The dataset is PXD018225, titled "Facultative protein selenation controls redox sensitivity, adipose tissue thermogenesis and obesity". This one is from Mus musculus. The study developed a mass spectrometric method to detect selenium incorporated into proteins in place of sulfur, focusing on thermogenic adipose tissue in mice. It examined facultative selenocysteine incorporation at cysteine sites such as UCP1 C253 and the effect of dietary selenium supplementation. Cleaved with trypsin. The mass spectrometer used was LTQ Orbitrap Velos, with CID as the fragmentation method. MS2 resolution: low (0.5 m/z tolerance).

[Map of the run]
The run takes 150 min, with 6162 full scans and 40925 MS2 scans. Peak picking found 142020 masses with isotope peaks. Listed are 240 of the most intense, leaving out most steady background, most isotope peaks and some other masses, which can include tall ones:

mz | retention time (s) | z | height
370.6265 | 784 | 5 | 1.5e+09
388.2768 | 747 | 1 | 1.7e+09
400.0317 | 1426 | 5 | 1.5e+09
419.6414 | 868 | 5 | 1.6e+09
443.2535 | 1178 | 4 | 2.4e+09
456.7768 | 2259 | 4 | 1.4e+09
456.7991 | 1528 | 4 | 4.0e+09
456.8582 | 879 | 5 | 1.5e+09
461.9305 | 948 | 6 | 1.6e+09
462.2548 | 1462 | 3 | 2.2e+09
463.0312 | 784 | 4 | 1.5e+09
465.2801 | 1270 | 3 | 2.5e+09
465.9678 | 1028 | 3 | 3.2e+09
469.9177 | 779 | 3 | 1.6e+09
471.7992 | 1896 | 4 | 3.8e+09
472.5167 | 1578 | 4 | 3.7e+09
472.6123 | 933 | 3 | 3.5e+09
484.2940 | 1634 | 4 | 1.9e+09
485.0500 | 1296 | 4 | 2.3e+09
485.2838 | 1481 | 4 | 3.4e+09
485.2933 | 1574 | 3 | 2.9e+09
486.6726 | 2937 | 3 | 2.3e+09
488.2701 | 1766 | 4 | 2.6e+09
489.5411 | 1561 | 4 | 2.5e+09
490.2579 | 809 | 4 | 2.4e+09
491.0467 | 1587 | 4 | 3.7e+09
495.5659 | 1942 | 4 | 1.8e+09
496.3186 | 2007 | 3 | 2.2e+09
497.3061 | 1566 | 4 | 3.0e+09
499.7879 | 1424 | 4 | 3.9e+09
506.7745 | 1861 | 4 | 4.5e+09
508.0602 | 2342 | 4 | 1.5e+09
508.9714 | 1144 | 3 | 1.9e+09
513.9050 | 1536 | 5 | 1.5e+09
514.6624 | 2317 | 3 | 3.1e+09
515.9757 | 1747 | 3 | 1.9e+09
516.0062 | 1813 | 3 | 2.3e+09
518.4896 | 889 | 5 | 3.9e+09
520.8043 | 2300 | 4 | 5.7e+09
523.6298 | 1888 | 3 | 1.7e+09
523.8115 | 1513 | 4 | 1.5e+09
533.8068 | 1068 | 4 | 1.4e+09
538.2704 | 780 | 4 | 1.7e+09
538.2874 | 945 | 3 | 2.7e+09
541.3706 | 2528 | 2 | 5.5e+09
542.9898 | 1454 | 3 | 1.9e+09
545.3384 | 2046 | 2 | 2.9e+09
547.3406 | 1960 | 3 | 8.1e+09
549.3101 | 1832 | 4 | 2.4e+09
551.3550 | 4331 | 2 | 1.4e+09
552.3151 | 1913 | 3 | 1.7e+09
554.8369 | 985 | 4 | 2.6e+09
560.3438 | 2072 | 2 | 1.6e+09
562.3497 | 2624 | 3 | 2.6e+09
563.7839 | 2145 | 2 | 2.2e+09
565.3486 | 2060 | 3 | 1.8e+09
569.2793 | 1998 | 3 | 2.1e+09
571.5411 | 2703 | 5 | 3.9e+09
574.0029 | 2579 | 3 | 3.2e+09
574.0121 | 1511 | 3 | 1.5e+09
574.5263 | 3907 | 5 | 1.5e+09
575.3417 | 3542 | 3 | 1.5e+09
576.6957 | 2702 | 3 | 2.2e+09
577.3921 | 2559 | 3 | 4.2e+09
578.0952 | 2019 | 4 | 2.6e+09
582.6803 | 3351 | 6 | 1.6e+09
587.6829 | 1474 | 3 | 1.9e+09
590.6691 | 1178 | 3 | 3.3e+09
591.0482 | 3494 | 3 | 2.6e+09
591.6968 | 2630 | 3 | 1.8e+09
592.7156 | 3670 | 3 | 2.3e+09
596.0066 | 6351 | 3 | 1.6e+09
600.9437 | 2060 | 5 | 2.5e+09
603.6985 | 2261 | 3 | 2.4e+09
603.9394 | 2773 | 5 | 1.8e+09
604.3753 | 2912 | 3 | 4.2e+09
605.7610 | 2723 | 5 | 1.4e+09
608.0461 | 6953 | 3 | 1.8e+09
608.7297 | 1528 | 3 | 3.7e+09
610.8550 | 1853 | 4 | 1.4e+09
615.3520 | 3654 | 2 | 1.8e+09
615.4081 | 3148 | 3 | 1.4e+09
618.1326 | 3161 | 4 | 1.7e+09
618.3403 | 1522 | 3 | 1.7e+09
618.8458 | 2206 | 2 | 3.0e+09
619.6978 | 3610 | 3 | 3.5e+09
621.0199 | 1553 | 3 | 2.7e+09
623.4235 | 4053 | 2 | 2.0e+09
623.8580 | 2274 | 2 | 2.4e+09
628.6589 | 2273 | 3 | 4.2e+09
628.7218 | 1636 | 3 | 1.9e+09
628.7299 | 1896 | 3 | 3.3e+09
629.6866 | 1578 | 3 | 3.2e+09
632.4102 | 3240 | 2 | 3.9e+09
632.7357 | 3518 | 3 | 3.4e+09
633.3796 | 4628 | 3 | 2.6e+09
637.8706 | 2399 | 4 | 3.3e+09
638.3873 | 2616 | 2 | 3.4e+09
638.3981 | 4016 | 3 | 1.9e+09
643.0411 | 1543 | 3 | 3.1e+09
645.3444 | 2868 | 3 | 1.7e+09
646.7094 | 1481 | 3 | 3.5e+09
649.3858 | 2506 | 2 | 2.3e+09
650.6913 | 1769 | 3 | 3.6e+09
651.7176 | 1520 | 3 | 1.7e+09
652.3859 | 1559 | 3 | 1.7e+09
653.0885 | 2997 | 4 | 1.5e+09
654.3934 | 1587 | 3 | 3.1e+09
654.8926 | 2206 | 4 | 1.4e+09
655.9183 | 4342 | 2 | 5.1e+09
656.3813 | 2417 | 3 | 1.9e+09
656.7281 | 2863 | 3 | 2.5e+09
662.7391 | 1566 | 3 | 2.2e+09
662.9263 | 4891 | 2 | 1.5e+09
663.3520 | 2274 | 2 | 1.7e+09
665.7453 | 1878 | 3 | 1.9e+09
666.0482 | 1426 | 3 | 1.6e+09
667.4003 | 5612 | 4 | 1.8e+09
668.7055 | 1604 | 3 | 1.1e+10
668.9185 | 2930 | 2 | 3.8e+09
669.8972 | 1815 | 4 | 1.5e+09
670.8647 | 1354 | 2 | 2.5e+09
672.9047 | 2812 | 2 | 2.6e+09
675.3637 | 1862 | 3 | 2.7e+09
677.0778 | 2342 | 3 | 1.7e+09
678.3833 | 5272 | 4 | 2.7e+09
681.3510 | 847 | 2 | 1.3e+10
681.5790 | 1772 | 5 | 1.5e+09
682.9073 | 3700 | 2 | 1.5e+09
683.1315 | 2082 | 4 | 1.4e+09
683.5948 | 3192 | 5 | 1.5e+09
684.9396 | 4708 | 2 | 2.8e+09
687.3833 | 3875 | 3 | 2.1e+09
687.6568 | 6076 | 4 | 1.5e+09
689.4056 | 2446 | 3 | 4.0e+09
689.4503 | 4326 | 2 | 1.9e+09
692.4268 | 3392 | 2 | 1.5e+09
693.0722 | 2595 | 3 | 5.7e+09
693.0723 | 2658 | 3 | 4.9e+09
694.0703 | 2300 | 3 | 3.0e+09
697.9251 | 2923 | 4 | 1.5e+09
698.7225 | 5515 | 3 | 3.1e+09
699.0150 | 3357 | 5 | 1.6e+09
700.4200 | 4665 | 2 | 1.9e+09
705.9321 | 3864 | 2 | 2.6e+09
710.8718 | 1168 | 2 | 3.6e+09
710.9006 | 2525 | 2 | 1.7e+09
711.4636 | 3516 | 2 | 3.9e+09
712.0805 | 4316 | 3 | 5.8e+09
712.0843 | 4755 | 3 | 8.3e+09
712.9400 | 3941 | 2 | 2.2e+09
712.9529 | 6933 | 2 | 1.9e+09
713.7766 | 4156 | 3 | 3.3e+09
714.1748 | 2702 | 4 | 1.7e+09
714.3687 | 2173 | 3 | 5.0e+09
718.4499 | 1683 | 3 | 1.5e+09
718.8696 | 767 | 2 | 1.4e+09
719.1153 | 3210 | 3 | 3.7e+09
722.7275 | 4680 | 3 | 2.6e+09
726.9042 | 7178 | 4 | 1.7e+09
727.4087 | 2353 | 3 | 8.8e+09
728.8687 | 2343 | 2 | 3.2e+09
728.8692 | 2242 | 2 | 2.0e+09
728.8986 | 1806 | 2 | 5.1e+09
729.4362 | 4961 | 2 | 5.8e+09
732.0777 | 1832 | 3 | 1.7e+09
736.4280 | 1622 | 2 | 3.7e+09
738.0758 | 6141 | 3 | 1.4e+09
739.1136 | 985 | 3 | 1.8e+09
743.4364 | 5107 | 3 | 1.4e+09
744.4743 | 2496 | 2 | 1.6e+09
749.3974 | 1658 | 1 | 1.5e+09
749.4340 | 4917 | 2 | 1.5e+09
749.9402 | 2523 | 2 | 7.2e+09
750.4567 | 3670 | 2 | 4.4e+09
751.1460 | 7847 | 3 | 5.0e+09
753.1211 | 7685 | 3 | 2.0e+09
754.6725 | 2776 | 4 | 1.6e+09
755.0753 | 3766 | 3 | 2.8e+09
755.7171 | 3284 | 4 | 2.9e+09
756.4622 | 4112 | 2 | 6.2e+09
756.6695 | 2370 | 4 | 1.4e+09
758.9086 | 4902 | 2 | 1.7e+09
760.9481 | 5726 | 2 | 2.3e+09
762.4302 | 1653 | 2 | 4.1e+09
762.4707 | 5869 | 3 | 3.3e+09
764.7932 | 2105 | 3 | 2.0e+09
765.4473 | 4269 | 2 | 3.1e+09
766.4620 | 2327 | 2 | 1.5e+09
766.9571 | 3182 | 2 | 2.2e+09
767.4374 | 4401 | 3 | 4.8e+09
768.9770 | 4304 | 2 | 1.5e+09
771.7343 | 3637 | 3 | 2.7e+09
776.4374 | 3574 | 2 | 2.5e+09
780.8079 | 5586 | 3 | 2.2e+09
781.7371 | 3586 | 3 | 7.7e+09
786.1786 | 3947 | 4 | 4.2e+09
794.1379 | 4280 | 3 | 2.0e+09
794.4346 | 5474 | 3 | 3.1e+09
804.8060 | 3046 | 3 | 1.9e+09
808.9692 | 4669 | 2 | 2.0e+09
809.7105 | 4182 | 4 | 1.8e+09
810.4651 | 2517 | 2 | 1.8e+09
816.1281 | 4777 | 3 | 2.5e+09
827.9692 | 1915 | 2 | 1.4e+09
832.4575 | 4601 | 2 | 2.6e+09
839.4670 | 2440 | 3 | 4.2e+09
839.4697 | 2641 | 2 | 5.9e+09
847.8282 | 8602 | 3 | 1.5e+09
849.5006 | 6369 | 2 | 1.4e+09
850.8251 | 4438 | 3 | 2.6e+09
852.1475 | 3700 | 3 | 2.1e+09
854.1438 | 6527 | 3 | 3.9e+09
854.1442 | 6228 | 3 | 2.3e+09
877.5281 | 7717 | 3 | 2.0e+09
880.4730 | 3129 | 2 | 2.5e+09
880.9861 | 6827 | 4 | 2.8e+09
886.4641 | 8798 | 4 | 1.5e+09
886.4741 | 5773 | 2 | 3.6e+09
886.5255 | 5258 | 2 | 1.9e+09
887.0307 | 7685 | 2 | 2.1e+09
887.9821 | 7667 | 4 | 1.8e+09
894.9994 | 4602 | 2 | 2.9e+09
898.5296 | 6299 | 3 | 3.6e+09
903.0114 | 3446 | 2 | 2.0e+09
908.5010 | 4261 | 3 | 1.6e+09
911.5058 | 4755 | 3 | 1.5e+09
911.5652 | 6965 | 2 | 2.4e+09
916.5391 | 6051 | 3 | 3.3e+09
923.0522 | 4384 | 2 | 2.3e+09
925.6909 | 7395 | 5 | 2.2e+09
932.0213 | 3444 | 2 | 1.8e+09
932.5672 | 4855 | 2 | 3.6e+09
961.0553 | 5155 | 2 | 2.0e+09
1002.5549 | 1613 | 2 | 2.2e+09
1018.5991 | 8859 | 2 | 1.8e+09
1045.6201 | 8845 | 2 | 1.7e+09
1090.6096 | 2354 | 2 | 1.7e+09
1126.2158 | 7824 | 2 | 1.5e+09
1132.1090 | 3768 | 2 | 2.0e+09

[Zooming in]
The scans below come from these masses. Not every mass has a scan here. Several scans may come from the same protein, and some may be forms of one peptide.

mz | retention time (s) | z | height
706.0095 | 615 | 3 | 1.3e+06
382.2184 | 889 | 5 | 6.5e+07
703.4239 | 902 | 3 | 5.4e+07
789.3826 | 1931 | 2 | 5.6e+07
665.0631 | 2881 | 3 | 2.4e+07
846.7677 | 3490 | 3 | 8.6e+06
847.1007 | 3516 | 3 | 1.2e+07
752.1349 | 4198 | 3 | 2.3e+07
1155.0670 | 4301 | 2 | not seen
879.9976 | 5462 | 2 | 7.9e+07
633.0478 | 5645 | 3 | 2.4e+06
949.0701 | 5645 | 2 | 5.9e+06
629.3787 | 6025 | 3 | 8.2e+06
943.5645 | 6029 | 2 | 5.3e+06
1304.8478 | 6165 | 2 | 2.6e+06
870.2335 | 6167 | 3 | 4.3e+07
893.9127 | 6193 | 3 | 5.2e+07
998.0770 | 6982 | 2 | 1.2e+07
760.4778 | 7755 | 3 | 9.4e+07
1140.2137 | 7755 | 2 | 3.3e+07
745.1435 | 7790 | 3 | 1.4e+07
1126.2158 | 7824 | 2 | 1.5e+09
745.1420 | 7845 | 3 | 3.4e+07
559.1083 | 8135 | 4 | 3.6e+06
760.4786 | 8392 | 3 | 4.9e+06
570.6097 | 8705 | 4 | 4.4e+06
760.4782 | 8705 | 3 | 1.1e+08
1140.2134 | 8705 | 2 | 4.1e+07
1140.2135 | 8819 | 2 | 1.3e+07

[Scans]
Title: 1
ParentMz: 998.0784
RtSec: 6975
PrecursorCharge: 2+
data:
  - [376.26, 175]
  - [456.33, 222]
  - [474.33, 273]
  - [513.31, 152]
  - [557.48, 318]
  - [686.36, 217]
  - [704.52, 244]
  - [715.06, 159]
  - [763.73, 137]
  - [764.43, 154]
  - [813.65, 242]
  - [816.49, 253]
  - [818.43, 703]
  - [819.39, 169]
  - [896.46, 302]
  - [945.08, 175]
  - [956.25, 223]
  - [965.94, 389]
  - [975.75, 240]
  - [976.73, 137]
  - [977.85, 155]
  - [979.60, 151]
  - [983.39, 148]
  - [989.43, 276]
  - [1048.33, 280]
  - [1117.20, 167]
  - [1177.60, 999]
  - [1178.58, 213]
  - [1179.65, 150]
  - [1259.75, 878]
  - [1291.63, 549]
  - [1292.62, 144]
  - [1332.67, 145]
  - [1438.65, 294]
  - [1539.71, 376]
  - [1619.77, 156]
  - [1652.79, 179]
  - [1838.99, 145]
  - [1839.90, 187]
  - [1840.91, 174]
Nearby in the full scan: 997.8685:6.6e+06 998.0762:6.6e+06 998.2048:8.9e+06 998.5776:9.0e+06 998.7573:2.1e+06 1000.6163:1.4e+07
Identified fragments: y1 = 376.26; y4 = 816.49; y5 = 979.60; y7 = 1177.60; y8 = 1291.63; y9 = 1438.65; y10 = 1539.71; y11 = 1652.79; b2 = 456.33; b3 = 557.48; b4 = 704.52; b5 = 818.43; b8 = 1179.65; b11 = 1619.77; b4-H2O = 686.36; b5+i = 819.39; y7+i = 1178.58; y8+i = 1292.62
Sequences that fit:
#1 (+229.16)-LLTFNPTYC(+125.05)VLK(+229.16) | 99%
From: Ubiquitin conjugation factor E4 A (Ube4a, E9Q735)

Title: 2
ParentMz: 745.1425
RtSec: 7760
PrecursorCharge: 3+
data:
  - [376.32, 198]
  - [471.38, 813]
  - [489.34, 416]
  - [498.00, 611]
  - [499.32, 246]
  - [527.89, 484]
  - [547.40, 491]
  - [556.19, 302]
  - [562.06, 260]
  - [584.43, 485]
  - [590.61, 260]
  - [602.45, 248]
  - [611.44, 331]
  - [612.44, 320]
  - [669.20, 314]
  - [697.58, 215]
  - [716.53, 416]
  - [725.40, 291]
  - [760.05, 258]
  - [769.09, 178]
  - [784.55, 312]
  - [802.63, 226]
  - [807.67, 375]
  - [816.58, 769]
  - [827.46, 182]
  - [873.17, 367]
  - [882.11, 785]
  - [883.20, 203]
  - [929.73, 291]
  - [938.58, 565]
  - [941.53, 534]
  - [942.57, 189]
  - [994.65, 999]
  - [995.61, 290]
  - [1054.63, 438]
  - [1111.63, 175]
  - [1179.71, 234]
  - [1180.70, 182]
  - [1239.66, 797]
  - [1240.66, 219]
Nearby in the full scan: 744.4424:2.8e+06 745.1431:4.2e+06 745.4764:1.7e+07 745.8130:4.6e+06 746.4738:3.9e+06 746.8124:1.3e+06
Identified fragments: y1 = 376.32; y2 = 489.34; y3 = 602.45; y5 = 784.55; y7 = 994.65; y7(2+) = 498.00; y8(2+) = 562.06; y9 = 1179.71; y9(2+) = 590.61; b3 = 499.32; b7 = 827.46; b9 = 941.53; b10 = 1054.63; b10(2+) = 527.89; b11 = 1111.63; b11(2+) = 556.19; b12 = 1239.66; b13(2+) = 669.20; b14(2+) = 725.40; b15(2+) = 760.05; b16(2+) = 816.58; b17(2+) = 873.17; b18(2+) = 929.73; y3-H2O = 584.43; y4-H2O = 697.58; y15-H2O(2+) = 802.63; b11-H2O(2+) = 547.40; b12-H2O(2+) = 611.44; b14-H2O(2+) = 716.53; b16-H2O(2+) = 807.67; b9(2+) or a3 = 471.38; b9+i = 942.57; y7+i = 995.61; y9+i = 1180.70; b12+i = 1240.66
Sequences that fit:
#1 (+229.16)-VAVLGASGGIGQPLS(-18.01)LLLK(+229.16) | 70%
From: Malate dehydrogenase, mitochondrial (Mdh2, P08249), if the peptide is right

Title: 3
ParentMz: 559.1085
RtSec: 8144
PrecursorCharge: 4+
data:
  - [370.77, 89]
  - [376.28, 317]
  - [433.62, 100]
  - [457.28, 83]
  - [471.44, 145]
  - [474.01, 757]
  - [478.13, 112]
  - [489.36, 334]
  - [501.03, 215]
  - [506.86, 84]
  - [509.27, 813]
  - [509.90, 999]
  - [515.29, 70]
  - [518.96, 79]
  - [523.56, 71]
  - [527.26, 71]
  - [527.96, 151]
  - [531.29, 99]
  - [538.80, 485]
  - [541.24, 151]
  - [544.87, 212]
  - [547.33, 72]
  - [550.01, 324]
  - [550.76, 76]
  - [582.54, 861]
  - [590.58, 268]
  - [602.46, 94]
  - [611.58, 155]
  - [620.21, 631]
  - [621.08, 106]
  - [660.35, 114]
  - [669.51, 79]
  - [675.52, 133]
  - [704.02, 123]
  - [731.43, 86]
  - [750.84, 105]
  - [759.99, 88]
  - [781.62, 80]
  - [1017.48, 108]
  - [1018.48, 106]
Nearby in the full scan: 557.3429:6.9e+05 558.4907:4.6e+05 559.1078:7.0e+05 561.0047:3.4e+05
Identified fragments: y1 = 376.28; y2 = 489.36; y3 = 602.46; y9(2+) = 590.58; y11(2+) = 675.52; y12(2+) = 704.02; b5 = 669.51; b10(2+) = 527.96; b12(2+) = 620.21; b15(2+) = 759.99; b10-H2O(2+) = 518.96; b11-H2O(2+) = 547.33; b12-H2O(2+) = 611.58
Sequences that fit:
#1 (+229.16)-VAVLGASGGIGQPLS(-18.01)LLLK(+229.16) | 20%
#2 (+229.16)-VAVLGAS(-18.01)GGIGQPLSLLLK(+229.16) | 10%
The peaks do not settle the modification site.
From: Malate dehydrogenase, mitochondrial (Mdh2, P08249), if the peptide is right

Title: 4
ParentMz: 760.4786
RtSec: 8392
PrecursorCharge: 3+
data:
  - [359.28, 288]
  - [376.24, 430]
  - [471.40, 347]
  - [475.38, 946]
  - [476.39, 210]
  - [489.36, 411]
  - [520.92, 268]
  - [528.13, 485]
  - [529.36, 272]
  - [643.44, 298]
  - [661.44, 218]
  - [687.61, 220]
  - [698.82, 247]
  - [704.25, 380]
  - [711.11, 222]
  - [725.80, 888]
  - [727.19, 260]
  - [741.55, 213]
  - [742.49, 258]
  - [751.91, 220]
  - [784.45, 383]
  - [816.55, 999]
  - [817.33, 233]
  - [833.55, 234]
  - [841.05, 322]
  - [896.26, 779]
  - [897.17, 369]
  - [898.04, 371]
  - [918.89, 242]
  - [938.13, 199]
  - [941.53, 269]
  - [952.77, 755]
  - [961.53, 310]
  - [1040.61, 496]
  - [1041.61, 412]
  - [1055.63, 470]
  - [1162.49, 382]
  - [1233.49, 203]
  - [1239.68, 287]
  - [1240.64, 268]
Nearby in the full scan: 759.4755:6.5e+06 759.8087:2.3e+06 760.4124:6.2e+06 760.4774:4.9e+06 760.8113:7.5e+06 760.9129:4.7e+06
Identified fragments: y1 = 376.24; y2 = 489.36; y7 = 1040.61; y7(2+) = 520.92; y11(2+) = 698.82; y12(2+) = 727.19; b9 = 941.53; b10(2+) = 528.13; b12 = 1239.68; b14(2+) = 725.80; b17(2+) = 896.26; b18(2+) = 952.77; y1-NH3 = 359.28; b9(2+) or a3 = 471.40; y7+i = 1041.61; b12+i = 1240.64
Sequences that fit:
#1 (+229.16)-VAVLGASGGIGQPLS(+27.99)LLLK(+229.16) | 35%
From: Malate dehydrogenase, mitochondrial (Mdh2, P08249), if the peptide is right

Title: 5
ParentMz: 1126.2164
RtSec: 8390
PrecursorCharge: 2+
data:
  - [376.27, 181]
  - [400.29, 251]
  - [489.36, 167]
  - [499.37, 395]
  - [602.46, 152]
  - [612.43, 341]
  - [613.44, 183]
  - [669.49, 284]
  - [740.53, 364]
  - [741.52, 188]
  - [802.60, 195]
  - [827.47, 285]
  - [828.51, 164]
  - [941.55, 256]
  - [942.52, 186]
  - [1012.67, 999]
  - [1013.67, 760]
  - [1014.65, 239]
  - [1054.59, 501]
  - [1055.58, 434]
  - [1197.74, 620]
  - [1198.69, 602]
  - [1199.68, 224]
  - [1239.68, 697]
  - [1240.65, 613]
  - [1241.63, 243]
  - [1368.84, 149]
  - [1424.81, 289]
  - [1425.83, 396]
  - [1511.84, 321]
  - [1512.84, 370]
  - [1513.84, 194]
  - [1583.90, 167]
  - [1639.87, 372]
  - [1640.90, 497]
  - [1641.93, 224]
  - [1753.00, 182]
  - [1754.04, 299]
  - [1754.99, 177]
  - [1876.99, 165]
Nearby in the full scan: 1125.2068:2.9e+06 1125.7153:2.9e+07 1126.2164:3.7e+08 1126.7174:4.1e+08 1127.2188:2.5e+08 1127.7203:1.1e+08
Identified fragments: y1 = 376.27; y2 = 489.36; y3 = 602.46; y5 = 802.60; y7 = 1012.67; y9 = 1197.74; y12 = 1424.81; y13 = 1511.84; y15 = 1639.87; y16 = 1753.00; b2 = 400.29; b3 = 499.37; b4 = 612.43; b5 = 669.49; b6 = 740.53; b7 = 827.47; b9 = 941.55; b10 = 1054.59; b12 = 1239.68; b4+i = 613.44; b6+i = 741.52; b7+i = 828.51; b9+i = 942.52; y7+i = 1013.67; b12+i = 1240.65; y13+i = 1512.84
Sequences that fit:
#1 (+229.16)-VAVLGASGGIGQPLSLLLK(+229.16) | 99%
From: Malate dehydrogenase, mitochondrial (Mdh2, P08249)

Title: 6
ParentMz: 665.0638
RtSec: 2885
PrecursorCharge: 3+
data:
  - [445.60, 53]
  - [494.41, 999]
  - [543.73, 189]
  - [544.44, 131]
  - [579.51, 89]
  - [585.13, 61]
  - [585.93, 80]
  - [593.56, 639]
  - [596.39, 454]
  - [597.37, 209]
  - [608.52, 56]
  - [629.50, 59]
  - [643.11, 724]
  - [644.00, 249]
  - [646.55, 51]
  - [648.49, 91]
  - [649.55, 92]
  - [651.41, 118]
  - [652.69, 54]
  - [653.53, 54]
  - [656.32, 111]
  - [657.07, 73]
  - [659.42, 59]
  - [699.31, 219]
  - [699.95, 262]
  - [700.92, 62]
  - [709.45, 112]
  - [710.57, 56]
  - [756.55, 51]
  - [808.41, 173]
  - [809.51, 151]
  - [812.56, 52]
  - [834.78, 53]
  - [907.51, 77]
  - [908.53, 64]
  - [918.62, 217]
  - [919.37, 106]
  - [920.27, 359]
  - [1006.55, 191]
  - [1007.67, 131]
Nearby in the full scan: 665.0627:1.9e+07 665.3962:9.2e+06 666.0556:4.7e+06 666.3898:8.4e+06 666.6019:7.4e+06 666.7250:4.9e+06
Identified fragments: y6 = 596.39; y7 = 709.45; y8 = 808.41; y9 = 907.51; y10 = 1006.55; b4(2+) = 494.41; b5(2+) = 543.73; b6(2+) = 593.56; b7(2+) = 643.11; b8(2+) = 699.31; y6+i = 597.37; y7+i = 710.57; y10+i = 1007.67
Sequences that fit:
#1 (+229.16)-K(+229.16)GC(+125.05)DVVVIPAGVPR | 90%
From: Malate dehydrogenase, mitochondrial (Mdh2, P08249)

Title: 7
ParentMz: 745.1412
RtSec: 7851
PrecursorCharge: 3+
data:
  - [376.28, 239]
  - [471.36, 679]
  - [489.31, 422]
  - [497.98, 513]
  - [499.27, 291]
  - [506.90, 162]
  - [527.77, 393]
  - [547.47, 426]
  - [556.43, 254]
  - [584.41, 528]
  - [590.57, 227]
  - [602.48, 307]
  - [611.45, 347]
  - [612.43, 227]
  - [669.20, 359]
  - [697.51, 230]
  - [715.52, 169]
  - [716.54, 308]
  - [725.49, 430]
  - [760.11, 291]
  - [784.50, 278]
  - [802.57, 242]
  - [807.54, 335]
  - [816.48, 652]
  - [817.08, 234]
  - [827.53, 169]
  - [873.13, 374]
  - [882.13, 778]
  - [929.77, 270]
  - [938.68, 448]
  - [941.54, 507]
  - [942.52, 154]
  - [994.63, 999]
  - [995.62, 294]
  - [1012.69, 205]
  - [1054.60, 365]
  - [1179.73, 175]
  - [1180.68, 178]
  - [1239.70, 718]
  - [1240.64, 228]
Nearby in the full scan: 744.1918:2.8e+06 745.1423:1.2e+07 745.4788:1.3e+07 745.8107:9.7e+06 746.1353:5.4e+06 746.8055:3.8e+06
Against scan 5, the neutral mass is about 18.02 Da lighter. Shared peaks include that scan's b3, b7, b9, b10, b12, y1, y2 and y3. Shifted by that mass: that scan's y5 to 784.50, y7 to 994.63, y9 to 1179.73.
Identified fragments: y1 = 376.28; y2 = 489.31; y3 = 602.48; y4 = 715.52; y5 = 784.50; y7 = 994.63; y7(2+) = 497.98; y9 = 1179.73; y9(2+) = 590.57; b3 = 499.27; b7 = 827.53; b9 = 941.54; b10 = 1054.60; b10(2+) = 527.77; b11(2+) = 556.43; b12 = 1239.70; b13(2+) = 669.20; b14(2+) = 725.49; b15(2+) = 760.11; b16(2+) = 816.48; b17(2+) = 873.13; b18(2+) = 929.77; y3-H2O = 584.41; y4-H2O = 697.51; y15-H2O(2+) = 802.57; b11-H2O(2+) = 547.47; b12-H2O(2+) = 611.45; b14-H2O(2+) = 716.54; b16-H2O(2+) = 807.54; b9(2+) or a3 = 471.36; b9+i = 942.52; y7+i = 995.62; b12+i = 1240.64
Sequences that fit:
#1 (+229.16)-VAVLGASGGIGQPLS(-18.01)LLLK(+229.16) | 75%
From: Malate dehydrogenase, mitochondrial (Mdh2, P08249), if the peptide is right

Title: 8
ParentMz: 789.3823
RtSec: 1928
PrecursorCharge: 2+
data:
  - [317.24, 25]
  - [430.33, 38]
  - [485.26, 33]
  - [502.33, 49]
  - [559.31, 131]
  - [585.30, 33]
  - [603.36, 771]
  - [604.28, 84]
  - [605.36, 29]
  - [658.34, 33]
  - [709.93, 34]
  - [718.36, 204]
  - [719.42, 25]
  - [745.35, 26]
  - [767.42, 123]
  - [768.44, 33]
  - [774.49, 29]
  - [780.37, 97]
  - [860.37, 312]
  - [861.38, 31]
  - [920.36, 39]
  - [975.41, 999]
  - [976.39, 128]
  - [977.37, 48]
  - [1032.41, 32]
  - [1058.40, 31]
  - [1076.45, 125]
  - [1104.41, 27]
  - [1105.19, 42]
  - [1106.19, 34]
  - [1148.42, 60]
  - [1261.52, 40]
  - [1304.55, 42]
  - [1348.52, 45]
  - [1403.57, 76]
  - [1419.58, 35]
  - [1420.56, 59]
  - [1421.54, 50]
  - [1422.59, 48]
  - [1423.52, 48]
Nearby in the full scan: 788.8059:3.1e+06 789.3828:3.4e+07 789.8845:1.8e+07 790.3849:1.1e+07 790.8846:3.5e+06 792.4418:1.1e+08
Identified fragments: y4 = 502.33; y5 = 603.36; y6 = 718.36; y8 = 920.36; y9 = 1148.42; y10 = 1261.52; b1 = 317.24; b2 = 430.33; b3 = 658.34; b4 = 745.35; b5 = 860.37; b6 = 975.41; b7 = 1076.45; b9 = 1304.55; b10 = 1403.57; y4-NH3 = 485.26; y5-H2O = 585.30; b7-H2O = 1058.40; precursor-H2O(2+) = 780.37; y5+i = 604.28; y6+i = 719.42; b5+i = 861.38; b6+i = 976.39
Sequences that fit:
#1 (+229.16)-SLC(+125.05)SDDTPMVR | 99%
From: Serine/threonine-protein phosphatase 2A 65 kDa regulatory subunit A beta isoform (Ppp2r1b, Q7TNP2)

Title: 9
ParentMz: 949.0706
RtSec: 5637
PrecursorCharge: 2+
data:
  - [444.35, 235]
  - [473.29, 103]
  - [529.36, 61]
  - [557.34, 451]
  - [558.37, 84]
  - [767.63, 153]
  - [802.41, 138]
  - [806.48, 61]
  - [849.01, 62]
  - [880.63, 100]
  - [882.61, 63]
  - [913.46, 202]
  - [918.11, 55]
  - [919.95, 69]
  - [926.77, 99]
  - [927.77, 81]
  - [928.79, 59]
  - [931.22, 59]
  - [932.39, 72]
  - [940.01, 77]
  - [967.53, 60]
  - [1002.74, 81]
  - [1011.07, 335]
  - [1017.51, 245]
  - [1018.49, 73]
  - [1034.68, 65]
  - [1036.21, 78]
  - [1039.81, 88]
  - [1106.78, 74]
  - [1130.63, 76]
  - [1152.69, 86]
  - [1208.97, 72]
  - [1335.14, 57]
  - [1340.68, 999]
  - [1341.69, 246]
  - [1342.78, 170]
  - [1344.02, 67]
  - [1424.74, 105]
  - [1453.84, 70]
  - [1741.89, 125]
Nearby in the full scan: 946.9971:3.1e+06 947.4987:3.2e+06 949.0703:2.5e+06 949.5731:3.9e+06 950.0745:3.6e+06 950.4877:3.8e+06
Identified fragments: y2 = 473.29; y4 = 802.41; y6 = 1017.51; y7 = 1130.63; y9 = 1340.68; y10 = 1453.84; b2 = 444.35; b3 = 557.34; b5 = 767.63; b6 = 880.63; b7 = 967.53; b10 = 1424.74; y5-NH3 = 913.46; a3 = 529.36; precursor-H2O(2+) = 940.01; b3+i = 558.37; y6+i = 1018.49; y9+i = 1341.69
Sequences that fit:
#1 (+229.16)-TIIPLISQC(+125.05)TPK(+229.16) | 99%
From: Malate dehydrogenase, mitochondrial (Mdh2, P08249)

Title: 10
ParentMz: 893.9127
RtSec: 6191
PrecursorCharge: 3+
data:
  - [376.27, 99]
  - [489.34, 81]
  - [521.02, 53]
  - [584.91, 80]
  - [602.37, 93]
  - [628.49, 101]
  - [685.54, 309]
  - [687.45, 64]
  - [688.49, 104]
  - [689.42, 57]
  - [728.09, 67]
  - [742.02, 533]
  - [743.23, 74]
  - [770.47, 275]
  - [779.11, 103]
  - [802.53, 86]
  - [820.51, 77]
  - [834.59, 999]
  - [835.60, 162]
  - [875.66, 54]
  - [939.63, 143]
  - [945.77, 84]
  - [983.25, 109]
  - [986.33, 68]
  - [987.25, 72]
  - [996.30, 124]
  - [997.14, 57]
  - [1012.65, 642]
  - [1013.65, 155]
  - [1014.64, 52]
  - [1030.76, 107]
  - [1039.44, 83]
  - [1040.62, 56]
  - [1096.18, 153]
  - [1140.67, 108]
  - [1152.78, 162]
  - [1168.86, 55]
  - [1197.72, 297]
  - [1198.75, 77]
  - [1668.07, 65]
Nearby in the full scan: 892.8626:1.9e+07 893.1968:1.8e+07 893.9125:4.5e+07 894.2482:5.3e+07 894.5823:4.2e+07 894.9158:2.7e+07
Relative to scan 5, the neutral mass is about 428.30 Da heavier. Shared peaks include that scan's y1, y2, y3, y5, y7 and y9. Moved by the same mass: that scan's b6 to 1168.86 (b8 here), b12 to 1668.07 (b14 here).
Identified fragments: y1 = 376.27; y2 = 489.34; y3 = 602.37; y5 = 802.53; y7 = 1012.65; y8 = 1140.67; y9 = 1197.72; y15(2+) = 820.51; b6(2+) = 521.02; b8 = 1168.86; b8(2+) = 584.91; b9(2+) = 628.49; b11(2+) = 685.54; b12(2+) = 742.02; b13(2+) = 770.47; b14 = 1668.07; b14(2+) = 834.59; b16(2+) = 939.63; b17(2+) = 983.25; b18(2+) = 1039.44; b19(2+) = 1096.18; b20(2+) = 1152.78; b18-H2O(2+) = 1030.76; y7+i = 1013.65; y9+i = 1198.75
Sequences that fit:
#1 (+229.16)-AK(+229.16)VAVLGASGGIGQPLSLLLK(+229.16) | 99%
From: Malate dehydrogenase, mitochondrial (Mdh2, P08249)

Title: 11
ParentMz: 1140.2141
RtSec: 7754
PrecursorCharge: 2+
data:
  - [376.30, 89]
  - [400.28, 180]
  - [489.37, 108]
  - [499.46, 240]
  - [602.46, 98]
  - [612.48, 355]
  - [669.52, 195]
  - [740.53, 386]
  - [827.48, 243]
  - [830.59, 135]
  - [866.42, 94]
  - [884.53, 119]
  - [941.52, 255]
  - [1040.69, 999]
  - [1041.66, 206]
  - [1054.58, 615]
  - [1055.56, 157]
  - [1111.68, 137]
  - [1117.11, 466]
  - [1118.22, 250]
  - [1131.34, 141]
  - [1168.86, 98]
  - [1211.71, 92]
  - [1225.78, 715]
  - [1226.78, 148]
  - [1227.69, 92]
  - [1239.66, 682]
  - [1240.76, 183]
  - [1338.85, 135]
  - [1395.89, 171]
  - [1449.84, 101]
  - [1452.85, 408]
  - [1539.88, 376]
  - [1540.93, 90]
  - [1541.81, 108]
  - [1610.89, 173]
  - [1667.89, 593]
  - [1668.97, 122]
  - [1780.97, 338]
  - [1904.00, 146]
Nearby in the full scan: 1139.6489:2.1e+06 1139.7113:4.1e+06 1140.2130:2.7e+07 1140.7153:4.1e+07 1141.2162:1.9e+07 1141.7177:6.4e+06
Compared with scan 5, this peptide measures about 28.00 Da heavier. Shared peaks include that scan's b6, b7, b9, b10, b12, y1, y2 and y3. Shifted by that mass: that scan's y5 to 830.59, y7 to 1040.69, y9 to 1225.78, y12 to 1452.85, y13 to 1539.88.
Identified fragments: y1 = 376.30; y2 = 489.37; y3 = 602.46; y5 = 830.59; y7 = 1040.69; y8 = 1168.86; y9 = 1225.78; y10 = 1338.85; y11 = 1395.89; y12 = 1452.85; y13 = 1539.88; y14 = 1610.89; y15 = 1667.89; y16 = 1780.97; b2 = 400.28; b3 = 499.46; b4 = 612.48; b5 = 669.52; b6 = 740.53; b7 = 827.48; b8 = 884.53; b9 = 941.52; b10 = 1054.58; b11 = 1111.68; b12 = 1239.66; b14 = 1449.84; b18 = 1904.00; b8-H2O = 866.42; a12 = 1211.71; precursor-H2O(2+) = 1131.34; y7+i = 1041.66; b10+i = 1055.56; y9+i = 1226.78; b12+i = 1240.76; y13+i = 1540.93; y15+i = 1668.97
Sequences that fit:
#1 (+229.16)-VAVLGASGGIGQPLS(+27.99)LLLK(+229.16) | 85%
From: Malate dehydrogenase, mitochondrial (Mdh2, P08249)

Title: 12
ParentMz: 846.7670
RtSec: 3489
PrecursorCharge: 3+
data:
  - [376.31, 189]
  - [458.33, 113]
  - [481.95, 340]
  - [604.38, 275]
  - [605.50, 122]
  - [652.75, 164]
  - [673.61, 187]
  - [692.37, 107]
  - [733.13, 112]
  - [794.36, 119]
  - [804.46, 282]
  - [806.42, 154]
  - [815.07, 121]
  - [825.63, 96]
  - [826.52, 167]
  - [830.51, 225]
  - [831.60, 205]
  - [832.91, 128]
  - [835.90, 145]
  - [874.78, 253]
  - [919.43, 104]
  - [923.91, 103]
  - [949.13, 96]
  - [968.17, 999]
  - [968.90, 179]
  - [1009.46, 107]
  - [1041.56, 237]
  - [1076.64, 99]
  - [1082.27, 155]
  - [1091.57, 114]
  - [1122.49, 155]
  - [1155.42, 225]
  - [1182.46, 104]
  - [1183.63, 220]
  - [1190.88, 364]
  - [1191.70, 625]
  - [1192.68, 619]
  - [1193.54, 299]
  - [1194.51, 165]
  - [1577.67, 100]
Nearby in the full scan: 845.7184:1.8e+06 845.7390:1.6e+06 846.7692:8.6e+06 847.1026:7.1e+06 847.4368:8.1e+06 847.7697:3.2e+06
Identified fragments: y1 = 376.31; y3 = 604.38; y5 = 806.42; y6(2+) = 481.95; y8 = 1191.70; y10(2+) = 673.61; y14(2+) = 874.78; y15(2+) = 923.91; b1 = 458.33; b3 = 692.37; b6 = 1009.46; b7 = 1122.49; b15(2+) = 968.17; b17(2+) = 1082.27; y3+i = 605.50
Sequences that fit:
#1 (+229.16)-C(+125.05)FSVSMLAGPNDRSDVEK(+229.16) | 99%
From: Ubiquitin recognition factor in ER-associated degradation protein 1 (Ufd1, P70362)

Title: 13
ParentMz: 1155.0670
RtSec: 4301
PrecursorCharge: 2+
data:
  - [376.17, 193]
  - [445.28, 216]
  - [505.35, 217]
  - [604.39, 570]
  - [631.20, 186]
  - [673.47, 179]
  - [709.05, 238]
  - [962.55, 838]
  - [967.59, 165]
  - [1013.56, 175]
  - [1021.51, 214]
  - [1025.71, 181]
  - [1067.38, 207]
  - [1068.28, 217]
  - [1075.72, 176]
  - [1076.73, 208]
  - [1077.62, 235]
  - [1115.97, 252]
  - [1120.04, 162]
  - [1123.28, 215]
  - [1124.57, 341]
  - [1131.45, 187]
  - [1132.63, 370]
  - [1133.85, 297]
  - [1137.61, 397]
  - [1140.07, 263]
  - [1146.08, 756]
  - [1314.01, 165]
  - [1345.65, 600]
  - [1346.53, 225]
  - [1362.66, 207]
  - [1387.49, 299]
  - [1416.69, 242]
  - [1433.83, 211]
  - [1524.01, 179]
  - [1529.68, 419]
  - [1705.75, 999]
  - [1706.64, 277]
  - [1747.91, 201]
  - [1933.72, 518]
Relative to scan 12, this peptide measures about 229.16 Da lighter. Shared peaks include scan 12's y3 and y10(2+). Shifted by that mass: scan 12's y8 to 962.55 (y6 here).
Identified fragments: y2 = 505.35; y3 = 604.39; y6 = 962.55; y7 = 1077.62; y10 = 1345.65; y10(2+) = 673.47; y11 = 1416.69; y11(2+) = 709.05; y12 = 1529.68; y14 = 1747.91; b2 = 376.17; b9 = 1021.51; b15 = 1705.75; b17 = 1933.72; b3-H2O = 445.28; b5-H2O = 631.20; y16(2+) or b17(2+) = 967.59; precursor-H2O(2+) = 1146.08; y10+i = 1346.53; b15+i = 1706.64
Sequences that fit:
#1 C(+125.05)FSVSMLAGPNDRSDVEK(+229.16) | 99%
From: Ubiquitin recognition factor in ER-associated degradation protein 1 (Ufd1, P70362)

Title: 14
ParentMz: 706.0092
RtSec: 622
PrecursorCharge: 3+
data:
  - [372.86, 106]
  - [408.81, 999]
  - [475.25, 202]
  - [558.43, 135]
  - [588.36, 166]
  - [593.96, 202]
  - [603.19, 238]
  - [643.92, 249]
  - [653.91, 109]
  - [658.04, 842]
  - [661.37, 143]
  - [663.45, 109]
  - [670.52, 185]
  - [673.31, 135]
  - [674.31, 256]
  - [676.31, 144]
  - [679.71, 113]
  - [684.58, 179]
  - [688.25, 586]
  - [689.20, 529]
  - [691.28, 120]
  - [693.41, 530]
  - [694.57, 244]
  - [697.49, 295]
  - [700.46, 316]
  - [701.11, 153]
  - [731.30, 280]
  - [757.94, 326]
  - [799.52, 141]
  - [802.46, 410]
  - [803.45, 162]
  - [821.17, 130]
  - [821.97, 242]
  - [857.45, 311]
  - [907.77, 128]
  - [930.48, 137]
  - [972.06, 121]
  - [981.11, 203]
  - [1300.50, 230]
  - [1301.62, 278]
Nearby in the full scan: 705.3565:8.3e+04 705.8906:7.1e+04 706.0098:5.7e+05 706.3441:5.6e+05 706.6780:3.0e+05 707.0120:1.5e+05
Identified fragments: y4 = 475.25; y5 = 603.19; y6 = 731.30; y7 = 802.46; y8 = 930.48; y11 = 1300.50; b5(2+) = 408.81; b7(2+) = 558.43; b8(2+) = 593.96; b9(2+) = 658.04; b10(2+) = 693.41; b12(2+) = 821.17; b14(2+) = 907.77; a4 = 673.31; y7+i = 803.45
Sequences that fit:
#1 (+229.16)-ERGEDC(+125.05)AAQAQQATQR | 99%
From: Leucine zipper putative tumor suppressor 2 (Lzts2, Q91YU6)

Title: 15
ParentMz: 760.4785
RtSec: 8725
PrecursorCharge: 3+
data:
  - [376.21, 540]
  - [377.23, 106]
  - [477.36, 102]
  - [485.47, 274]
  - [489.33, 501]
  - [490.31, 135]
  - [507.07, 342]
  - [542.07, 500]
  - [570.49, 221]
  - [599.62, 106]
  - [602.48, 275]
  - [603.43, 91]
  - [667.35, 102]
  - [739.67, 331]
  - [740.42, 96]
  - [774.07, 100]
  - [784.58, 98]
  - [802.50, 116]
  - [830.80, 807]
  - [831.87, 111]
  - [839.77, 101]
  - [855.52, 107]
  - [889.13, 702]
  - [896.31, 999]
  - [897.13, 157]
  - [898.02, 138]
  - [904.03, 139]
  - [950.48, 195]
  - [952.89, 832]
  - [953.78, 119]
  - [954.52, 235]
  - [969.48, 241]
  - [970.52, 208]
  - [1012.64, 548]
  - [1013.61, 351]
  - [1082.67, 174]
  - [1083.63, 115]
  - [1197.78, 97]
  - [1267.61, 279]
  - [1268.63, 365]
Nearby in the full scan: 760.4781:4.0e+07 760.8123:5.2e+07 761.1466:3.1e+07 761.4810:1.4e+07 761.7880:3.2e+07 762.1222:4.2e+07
The same neutral mass as scan 11, in a different charge state, but 16 min later. A modification may sit on another residue here, which would move the fragments between the two sites. Shared peaks include that scan's y1, y2 and y3.
Identified fragments: y1 = 376.21; y2 = 489.33; y3 = 602.48; y5 = 802.50; y7 = 1012.64; y7(2+) = 507.07; y9 = 1197.78; y9(2+) = 599.62; b7 = 855.52; b9 = 969.48; b9(2+) = 485.47; b10 = 1082.67; b10(2+) = 542.07; b11(2+) = 570.49; b12 = 1267.61; b14(2+) = 739.67; b16(2+) = 839.77; b17(2+) = 896.31; b18(2+) = 952.89; y5-H2O = 784.58; b15-H2O(2+) = 774.07; y1+i = 377.23; y2+i = 490.31; y3+i = 603.43; y7+i = 1013.61; b10+i = 1083.63
Sequences that fit:
#1 (+229.16)-VAVLGAS(+27.99)GGIGQPLSLLLK(+229.16) | 85%
From: Malate dehydrogenase, mitochondrial (Mdh2, P08249)

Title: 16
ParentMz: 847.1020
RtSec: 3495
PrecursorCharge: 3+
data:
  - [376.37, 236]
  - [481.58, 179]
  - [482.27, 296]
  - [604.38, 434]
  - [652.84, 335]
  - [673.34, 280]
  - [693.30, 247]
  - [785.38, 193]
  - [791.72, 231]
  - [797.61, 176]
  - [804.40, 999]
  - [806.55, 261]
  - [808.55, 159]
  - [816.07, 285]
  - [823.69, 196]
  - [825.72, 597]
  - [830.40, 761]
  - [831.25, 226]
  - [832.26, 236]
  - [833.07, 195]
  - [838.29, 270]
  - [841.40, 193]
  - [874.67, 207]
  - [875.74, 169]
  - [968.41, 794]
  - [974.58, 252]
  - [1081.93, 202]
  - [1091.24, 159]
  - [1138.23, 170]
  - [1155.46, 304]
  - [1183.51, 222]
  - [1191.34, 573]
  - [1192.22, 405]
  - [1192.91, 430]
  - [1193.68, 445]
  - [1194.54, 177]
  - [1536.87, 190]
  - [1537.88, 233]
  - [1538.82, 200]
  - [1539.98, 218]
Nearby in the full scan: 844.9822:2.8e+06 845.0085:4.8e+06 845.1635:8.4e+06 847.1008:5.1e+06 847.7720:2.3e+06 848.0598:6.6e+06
Identified fragments: y1 = 376.37; y3 = 604.38; y5 = 806.55; y10(2+) = 673.34; y14(2+) = 874.67; b4 = 791.72; b8 = 1193.68; b15(2+) = 968.41; b17(2+) = 1081.93; b8+i = 1194.54
Sequences that fit:
#1 (+229.16)-C(+125.05)FSVSMLAGPNDRSDVEK(+229.16) picked at isotope +1 | 85%
From: Ubiquitin recognition factor in ER-associated degradation protein 1 (Ufd1, P70362)

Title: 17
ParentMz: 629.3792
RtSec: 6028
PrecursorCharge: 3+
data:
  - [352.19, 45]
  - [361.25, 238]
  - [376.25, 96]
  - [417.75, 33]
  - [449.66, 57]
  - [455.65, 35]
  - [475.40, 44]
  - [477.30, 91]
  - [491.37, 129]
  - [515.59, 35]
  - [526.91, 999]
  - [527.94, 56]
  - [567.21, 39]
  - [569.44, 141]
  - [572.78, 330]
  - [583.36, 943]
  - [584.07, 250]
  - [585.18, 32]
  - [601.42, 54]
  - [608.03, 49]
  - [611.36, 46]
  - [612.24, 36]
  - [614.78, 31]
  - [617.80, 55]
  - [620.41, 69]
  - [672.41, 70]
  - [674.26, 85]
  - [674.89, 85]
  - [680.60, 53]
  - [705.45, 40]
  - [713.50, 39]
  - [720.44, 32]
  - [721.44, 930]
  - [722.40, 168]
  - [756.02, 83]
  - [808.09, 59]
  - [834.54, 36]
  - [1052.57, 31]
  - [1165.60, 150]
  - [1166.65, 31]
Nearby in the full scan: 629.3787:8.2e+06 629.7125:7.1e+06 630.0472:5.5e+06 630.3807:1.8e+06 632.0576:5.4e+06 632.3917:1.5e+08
Identified fragments: y1 = 376.25; y2 = 477.30; y4 = 721.44; y4(2+) = 361.25; y5 = 834.54; y5(2+) = 417.75; b6(2+) = 491.37; b7 = 1052.57; b7(2+) = 526.91; b8 = 1165.60; b8(2+) = 583.36; b10(2+) = 705.45; b11(2+) = 756.02; y4+i = 722.40; b8+i = 1166.65
Sequences that fit:
#1 (+229.16)-IHWLMAALPFTK(+229.16) | 99%
From: Protein GPR107 (Gpr107, Q8BUV8)

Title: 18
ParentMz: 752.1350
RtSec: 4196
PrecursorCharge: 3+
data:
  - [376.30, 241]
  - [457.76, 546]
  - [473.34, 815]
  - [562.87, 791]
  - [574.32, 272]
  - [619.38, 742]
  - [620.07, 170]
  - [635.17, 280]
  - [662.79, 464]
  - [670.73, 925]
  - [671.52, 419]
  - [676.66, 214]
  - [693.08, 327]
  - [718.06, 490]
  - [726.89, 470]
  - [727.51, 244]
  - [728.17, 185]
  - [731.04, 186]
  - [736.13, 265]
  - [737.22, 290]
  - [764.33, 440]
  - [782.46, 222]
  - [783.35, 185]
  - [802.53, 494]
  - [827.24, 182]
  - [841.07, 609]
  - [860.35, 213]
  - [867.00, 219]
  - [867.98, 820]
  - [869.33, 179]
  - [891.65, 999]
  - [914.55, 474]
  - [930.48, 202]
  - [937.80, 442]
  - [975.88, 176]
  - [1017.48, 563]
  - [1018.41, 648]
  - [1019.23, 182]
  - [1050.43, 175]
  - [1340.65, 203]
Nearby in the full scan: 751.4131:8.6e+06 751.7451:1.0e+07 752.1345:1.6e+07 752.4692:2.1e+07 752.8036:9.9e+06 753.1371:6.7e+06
Relative to scan 9, this peptide measures about 357.26 Da heavier. Shared peaks include scan 9's y2, y4, y6 and y9. Moved by the same mass: scan 9's b3 to 914.55 (b4 here).
Identified fragments: y1 = 376.30; y2 = 473.34; y3 = 574.32; y4 = 802.53; y5 = 930.48; y6 = 1017.48; y9 = 1340.65; y9(2+) = 670.73; b4 = 914.55; b4(2+) = 457.76; b6(2+) = 562.87; b7(2+) = 619.38; b8(2+) = 662.79; b9(2+) = 726.89; b10(2+) = 841.07; b11(2+) = 891.65; b9-H2O(2+) = 718.06
Sequences that fit:
#1 (+229.16)-K(+229.16)TIIPLISQC(+125.05)TPK(+229.16) | 99%
From: Malate dehydrogenase, mitochondrial (Mdh2, P08249)

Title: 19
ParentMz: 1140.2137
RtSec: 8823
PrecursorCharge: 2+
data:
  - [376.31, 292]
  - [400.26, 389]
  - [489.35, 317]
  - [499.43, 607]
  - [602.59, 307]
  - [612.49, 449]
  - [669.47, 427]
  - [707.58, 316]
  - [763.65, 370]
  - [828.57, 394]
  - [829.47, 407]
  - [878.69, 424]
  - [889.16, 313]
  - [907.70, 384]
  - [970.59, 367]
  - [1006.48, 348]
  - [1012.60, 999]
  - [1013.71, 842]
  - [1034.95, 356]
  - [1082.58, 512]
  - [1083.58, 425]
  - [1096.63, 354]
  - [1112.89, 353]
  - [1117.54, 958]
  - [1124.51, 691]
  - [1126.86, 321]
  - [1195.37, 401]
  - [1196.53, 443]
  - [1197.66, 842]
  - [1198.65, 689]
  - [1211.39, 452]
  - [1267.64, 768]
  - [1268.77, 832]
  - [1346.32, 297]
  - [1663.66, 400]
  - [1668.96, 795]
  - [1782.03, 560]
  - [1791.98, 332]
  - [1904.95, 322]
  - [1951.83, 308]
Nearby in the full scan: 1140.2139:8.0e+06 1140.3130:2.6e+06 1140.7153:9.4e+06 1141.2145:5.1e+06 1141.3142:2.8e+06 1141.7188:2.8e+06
The same precursor as scan 11, but 18 min later. A modification may sit on another residue here, which would move the fragments between the two sites. Recurring here: that scan's b2, b3, b4, b5, y1, y2 and y3.
Identified fragments: y1 = 376.31; y2 = 489.35; y3 = 602.59; y7 = 1012.60; y9 = 1197.66; b2 = 400.26; b3 = 499.43; b4 = 612.49; b5 = 669.47; b10 = 1082.58; b12 = 1267.64; b10+i = 1083.58; y9+i = 1198.65
Sequences that fit:
#1 (+229.16)-VAVLGAS(+27.99)GGIGQPLSLLLK(+229.16) | 80%
From: Malate dehydrogenase, mitochondrial (Mdh2, P08249), if the peptide is right

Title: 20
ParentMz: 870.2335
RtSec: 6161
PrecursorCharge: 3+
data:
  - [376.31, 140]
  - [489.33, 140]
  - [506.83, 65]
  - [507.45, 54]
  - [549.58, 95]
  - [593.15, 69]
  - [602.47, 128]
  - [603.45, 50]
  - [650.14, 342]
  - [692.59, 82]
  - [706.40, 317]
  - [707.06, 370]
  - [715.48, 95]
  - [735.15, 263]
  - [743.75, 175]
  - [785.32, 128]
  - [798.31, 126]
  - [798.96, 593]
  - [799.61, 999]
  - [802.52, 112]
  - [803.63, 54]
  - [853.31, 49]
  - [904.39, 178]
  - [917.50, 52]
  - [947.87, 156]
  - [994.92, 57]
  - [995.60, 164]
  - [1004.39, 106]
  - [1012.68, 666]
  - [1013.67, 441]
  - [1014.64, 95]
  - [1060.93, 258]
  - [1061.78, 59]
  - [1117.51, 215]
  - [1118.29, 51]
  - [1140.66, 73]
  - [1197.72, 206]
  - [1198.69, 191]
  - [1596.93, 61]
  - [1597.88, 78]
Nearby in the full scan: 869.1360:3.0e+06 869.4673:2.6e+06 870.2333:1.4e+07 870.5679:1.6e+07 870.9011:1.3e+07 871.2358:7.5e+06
Relative to scan 10, this peptide measures about 71.04 Da lighter. Shared peaks include that scan's y1, y2, y3, y5, y7, y8 and y9. Moved by the same mass, divided by the ion's charge: that scan's b8(2+) to 549.58 (b7(2+) here), b9(2+) to 593.15 (b8(2+) here), b11(2+) to 650.14 (b10(2+) here), b12(2+) to 706.40 (b11(2+) here), b13(2+) to 735.15 (b12(2+) here).
Identified fragments: y1 = 376.31; y2 = 489.33; y3 = 602.47; y4 = 715.48; y5 = 802.52; y7 = 1012.68; y7(2+) = 506.83; y8 = 1140.66; y9 = 1197.72; b7(2+) = 549.58; b8(2+) = 593.15; b10(2+) = 650.14; b11(2+) = 706.40; b12(2+) = 735.15; b13 = 1596.93; b13(2+) = 798.96; b15(2+) = 904.39; b16(2+) = 947.87; b17(2+) = 1004.39; b18(2+) = 1060.93; b19(2+) = 1117.51; y17-H2O(2+) = 917.50; y3+i = 603.45; y5+i = 803.63; y7+i = 1013.67; y9+i = 1198.69
Sequences that fit:
#1 (+229.16)-K(+229.16)VAVLGASGGIGQPLSLLLK(+229.16) | 99%
From: Malate dehydrogenase, mitochondrial (Mdh2, P08249)

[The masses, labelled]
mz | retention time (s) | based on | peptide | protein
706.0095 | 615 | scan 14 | (+229.16)-ERGEDC(+125.05)AAQAQQATQR | Lzts2
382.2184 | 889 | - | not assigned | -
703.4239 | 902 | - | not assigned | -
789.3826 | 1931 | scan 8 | (+229.16)-SLC(+125.05)SDDTPMVR | Ppp2r1b
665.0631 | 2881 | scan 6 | (+229.16)-K(+229.16)GC(+125.05)DVVVIPAGVPR | Mdh2
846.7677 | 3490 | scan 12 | (+229.16)-C(+125.05)FSVSMLAGPNDRSDVEK(+229.16) | Ufd1
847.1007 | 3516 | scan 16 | (+229.16)-C(+125.05)FSVSMLAGPNDRSDVEK(+229.16) picked at isotope +1 | Ufd1
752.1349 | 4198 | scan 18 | (+229.16)-K(+229.16)TIIPLISQC(+125.05)TPK(+229.16) | Mdh2
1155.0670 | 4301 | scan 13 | C(+125.05)FSVSMLAGPNDRSDVEK(+229.16) | Ufd1
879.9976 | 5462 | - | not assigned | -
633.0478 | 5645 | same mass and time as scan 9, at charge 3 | (+229.16)-TIIPLISQC(+125.05)TPK(+229.16) | Mdh2
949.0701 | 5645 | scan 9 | (+229.16)-TIIPLISQC(+125.05)TPK(+229.16) | Mdh2
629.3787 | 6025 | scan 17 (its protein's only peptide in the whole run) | (+229.16)-IHWLMAALPFTK(+229.16) | Gpr107 (rests on one peptide)
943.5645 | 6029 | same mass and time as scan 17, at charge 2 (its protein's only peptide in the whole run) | (+229.16)-IHWLMAALPFTK(+229.16) | Gpr107 (rests on one peptide)
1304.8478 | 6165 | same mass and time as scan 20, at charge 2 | (+229.16)-K(+229.16)VAVLGASGGIGQPLSLLLK(+229.16) | Mdh2
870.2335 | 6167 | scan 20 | (+229.16)-K(+229.16)VAVLGASGGIGQPLSLLLK(+229.16) | Mdh2
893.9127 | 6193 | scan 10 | (+229.16)-AK(+229.16)VAVLGASGGIGQPLSLLLK(+229.16) | Mdh2
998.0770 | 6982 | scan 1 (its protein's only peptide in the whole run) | (+229.16)-LLTFNPTYC(+125.05)VLK(+229.16) | Ube4a (rests on one peptide)
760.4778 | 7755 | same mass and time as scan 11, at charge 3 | (+229.16)-VAVLGASGGIGQPLS(+27.99)LLLK(+229.16) | Mdh2
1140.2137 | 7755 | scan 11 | (+229.16)-VAVLGASGGIGQPLS(+27.99)LLLK(+229.16) | Mdh2
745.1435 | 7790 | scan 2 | (+229.16)-VAVLGASGGIGQPLS(-18.01)LLLK(+229.16) (uncertain) | Mdh2, if the peptide is right
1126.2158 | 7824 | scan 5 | (+229.16)-VAVLGASGGIGQPLSLLLK(+229.16) | Mdh2
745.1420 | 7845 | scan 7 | (+229.16)-VAVLGASGGIGQPLS(-18.01)LLLK(+229.16) (uncertain) | Mdh2, if the peptide is right
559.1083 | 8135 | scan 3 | (+229.16)-VAVLGASGGIGQPLS(-18.01)LLLK(+229.16) (only a guess) | Mdh2, if the peptide is right
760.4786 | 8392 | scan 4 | (+229.16)-VAVLGASGGIGQPLS(+27.99)LLLK(+229.16) (only a guess) | Mdh2, if the peptide is right
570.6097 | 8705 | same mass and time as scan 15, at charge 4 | (+229.16)-VAVLGAS(+27.99)GGIGQPLSLLLK(+229.16) | Mdh2
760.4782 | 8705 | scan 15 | (+229.16)-VAVLGAS(+27.99)GGIGQPLSLLLK(+229.16) | Mdh2
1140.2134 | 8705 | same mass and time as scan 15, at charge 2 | (+229.16)-VAVLGAS(+27.99)GGIGQPLSLLLK(+229.16) | Mdh2
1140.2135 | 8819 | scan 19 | (+229.16)-VAVLGAS(+27.99)GGIGQPLSLLLK(+229.16) (uncertain) | Mdh2, if the peptide is right

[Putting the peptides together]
- Scans 5, 6, 9, 10, 11, 15, 18 and 20: 6 peptides of Malate dehydrogenase, mitochondrial (Mdh2, P08249). These scans cover residues 25-45, 91-104 and 203-215 of its 338 residues. Scans 2, 3, 4, 7 and 19 may belong here too.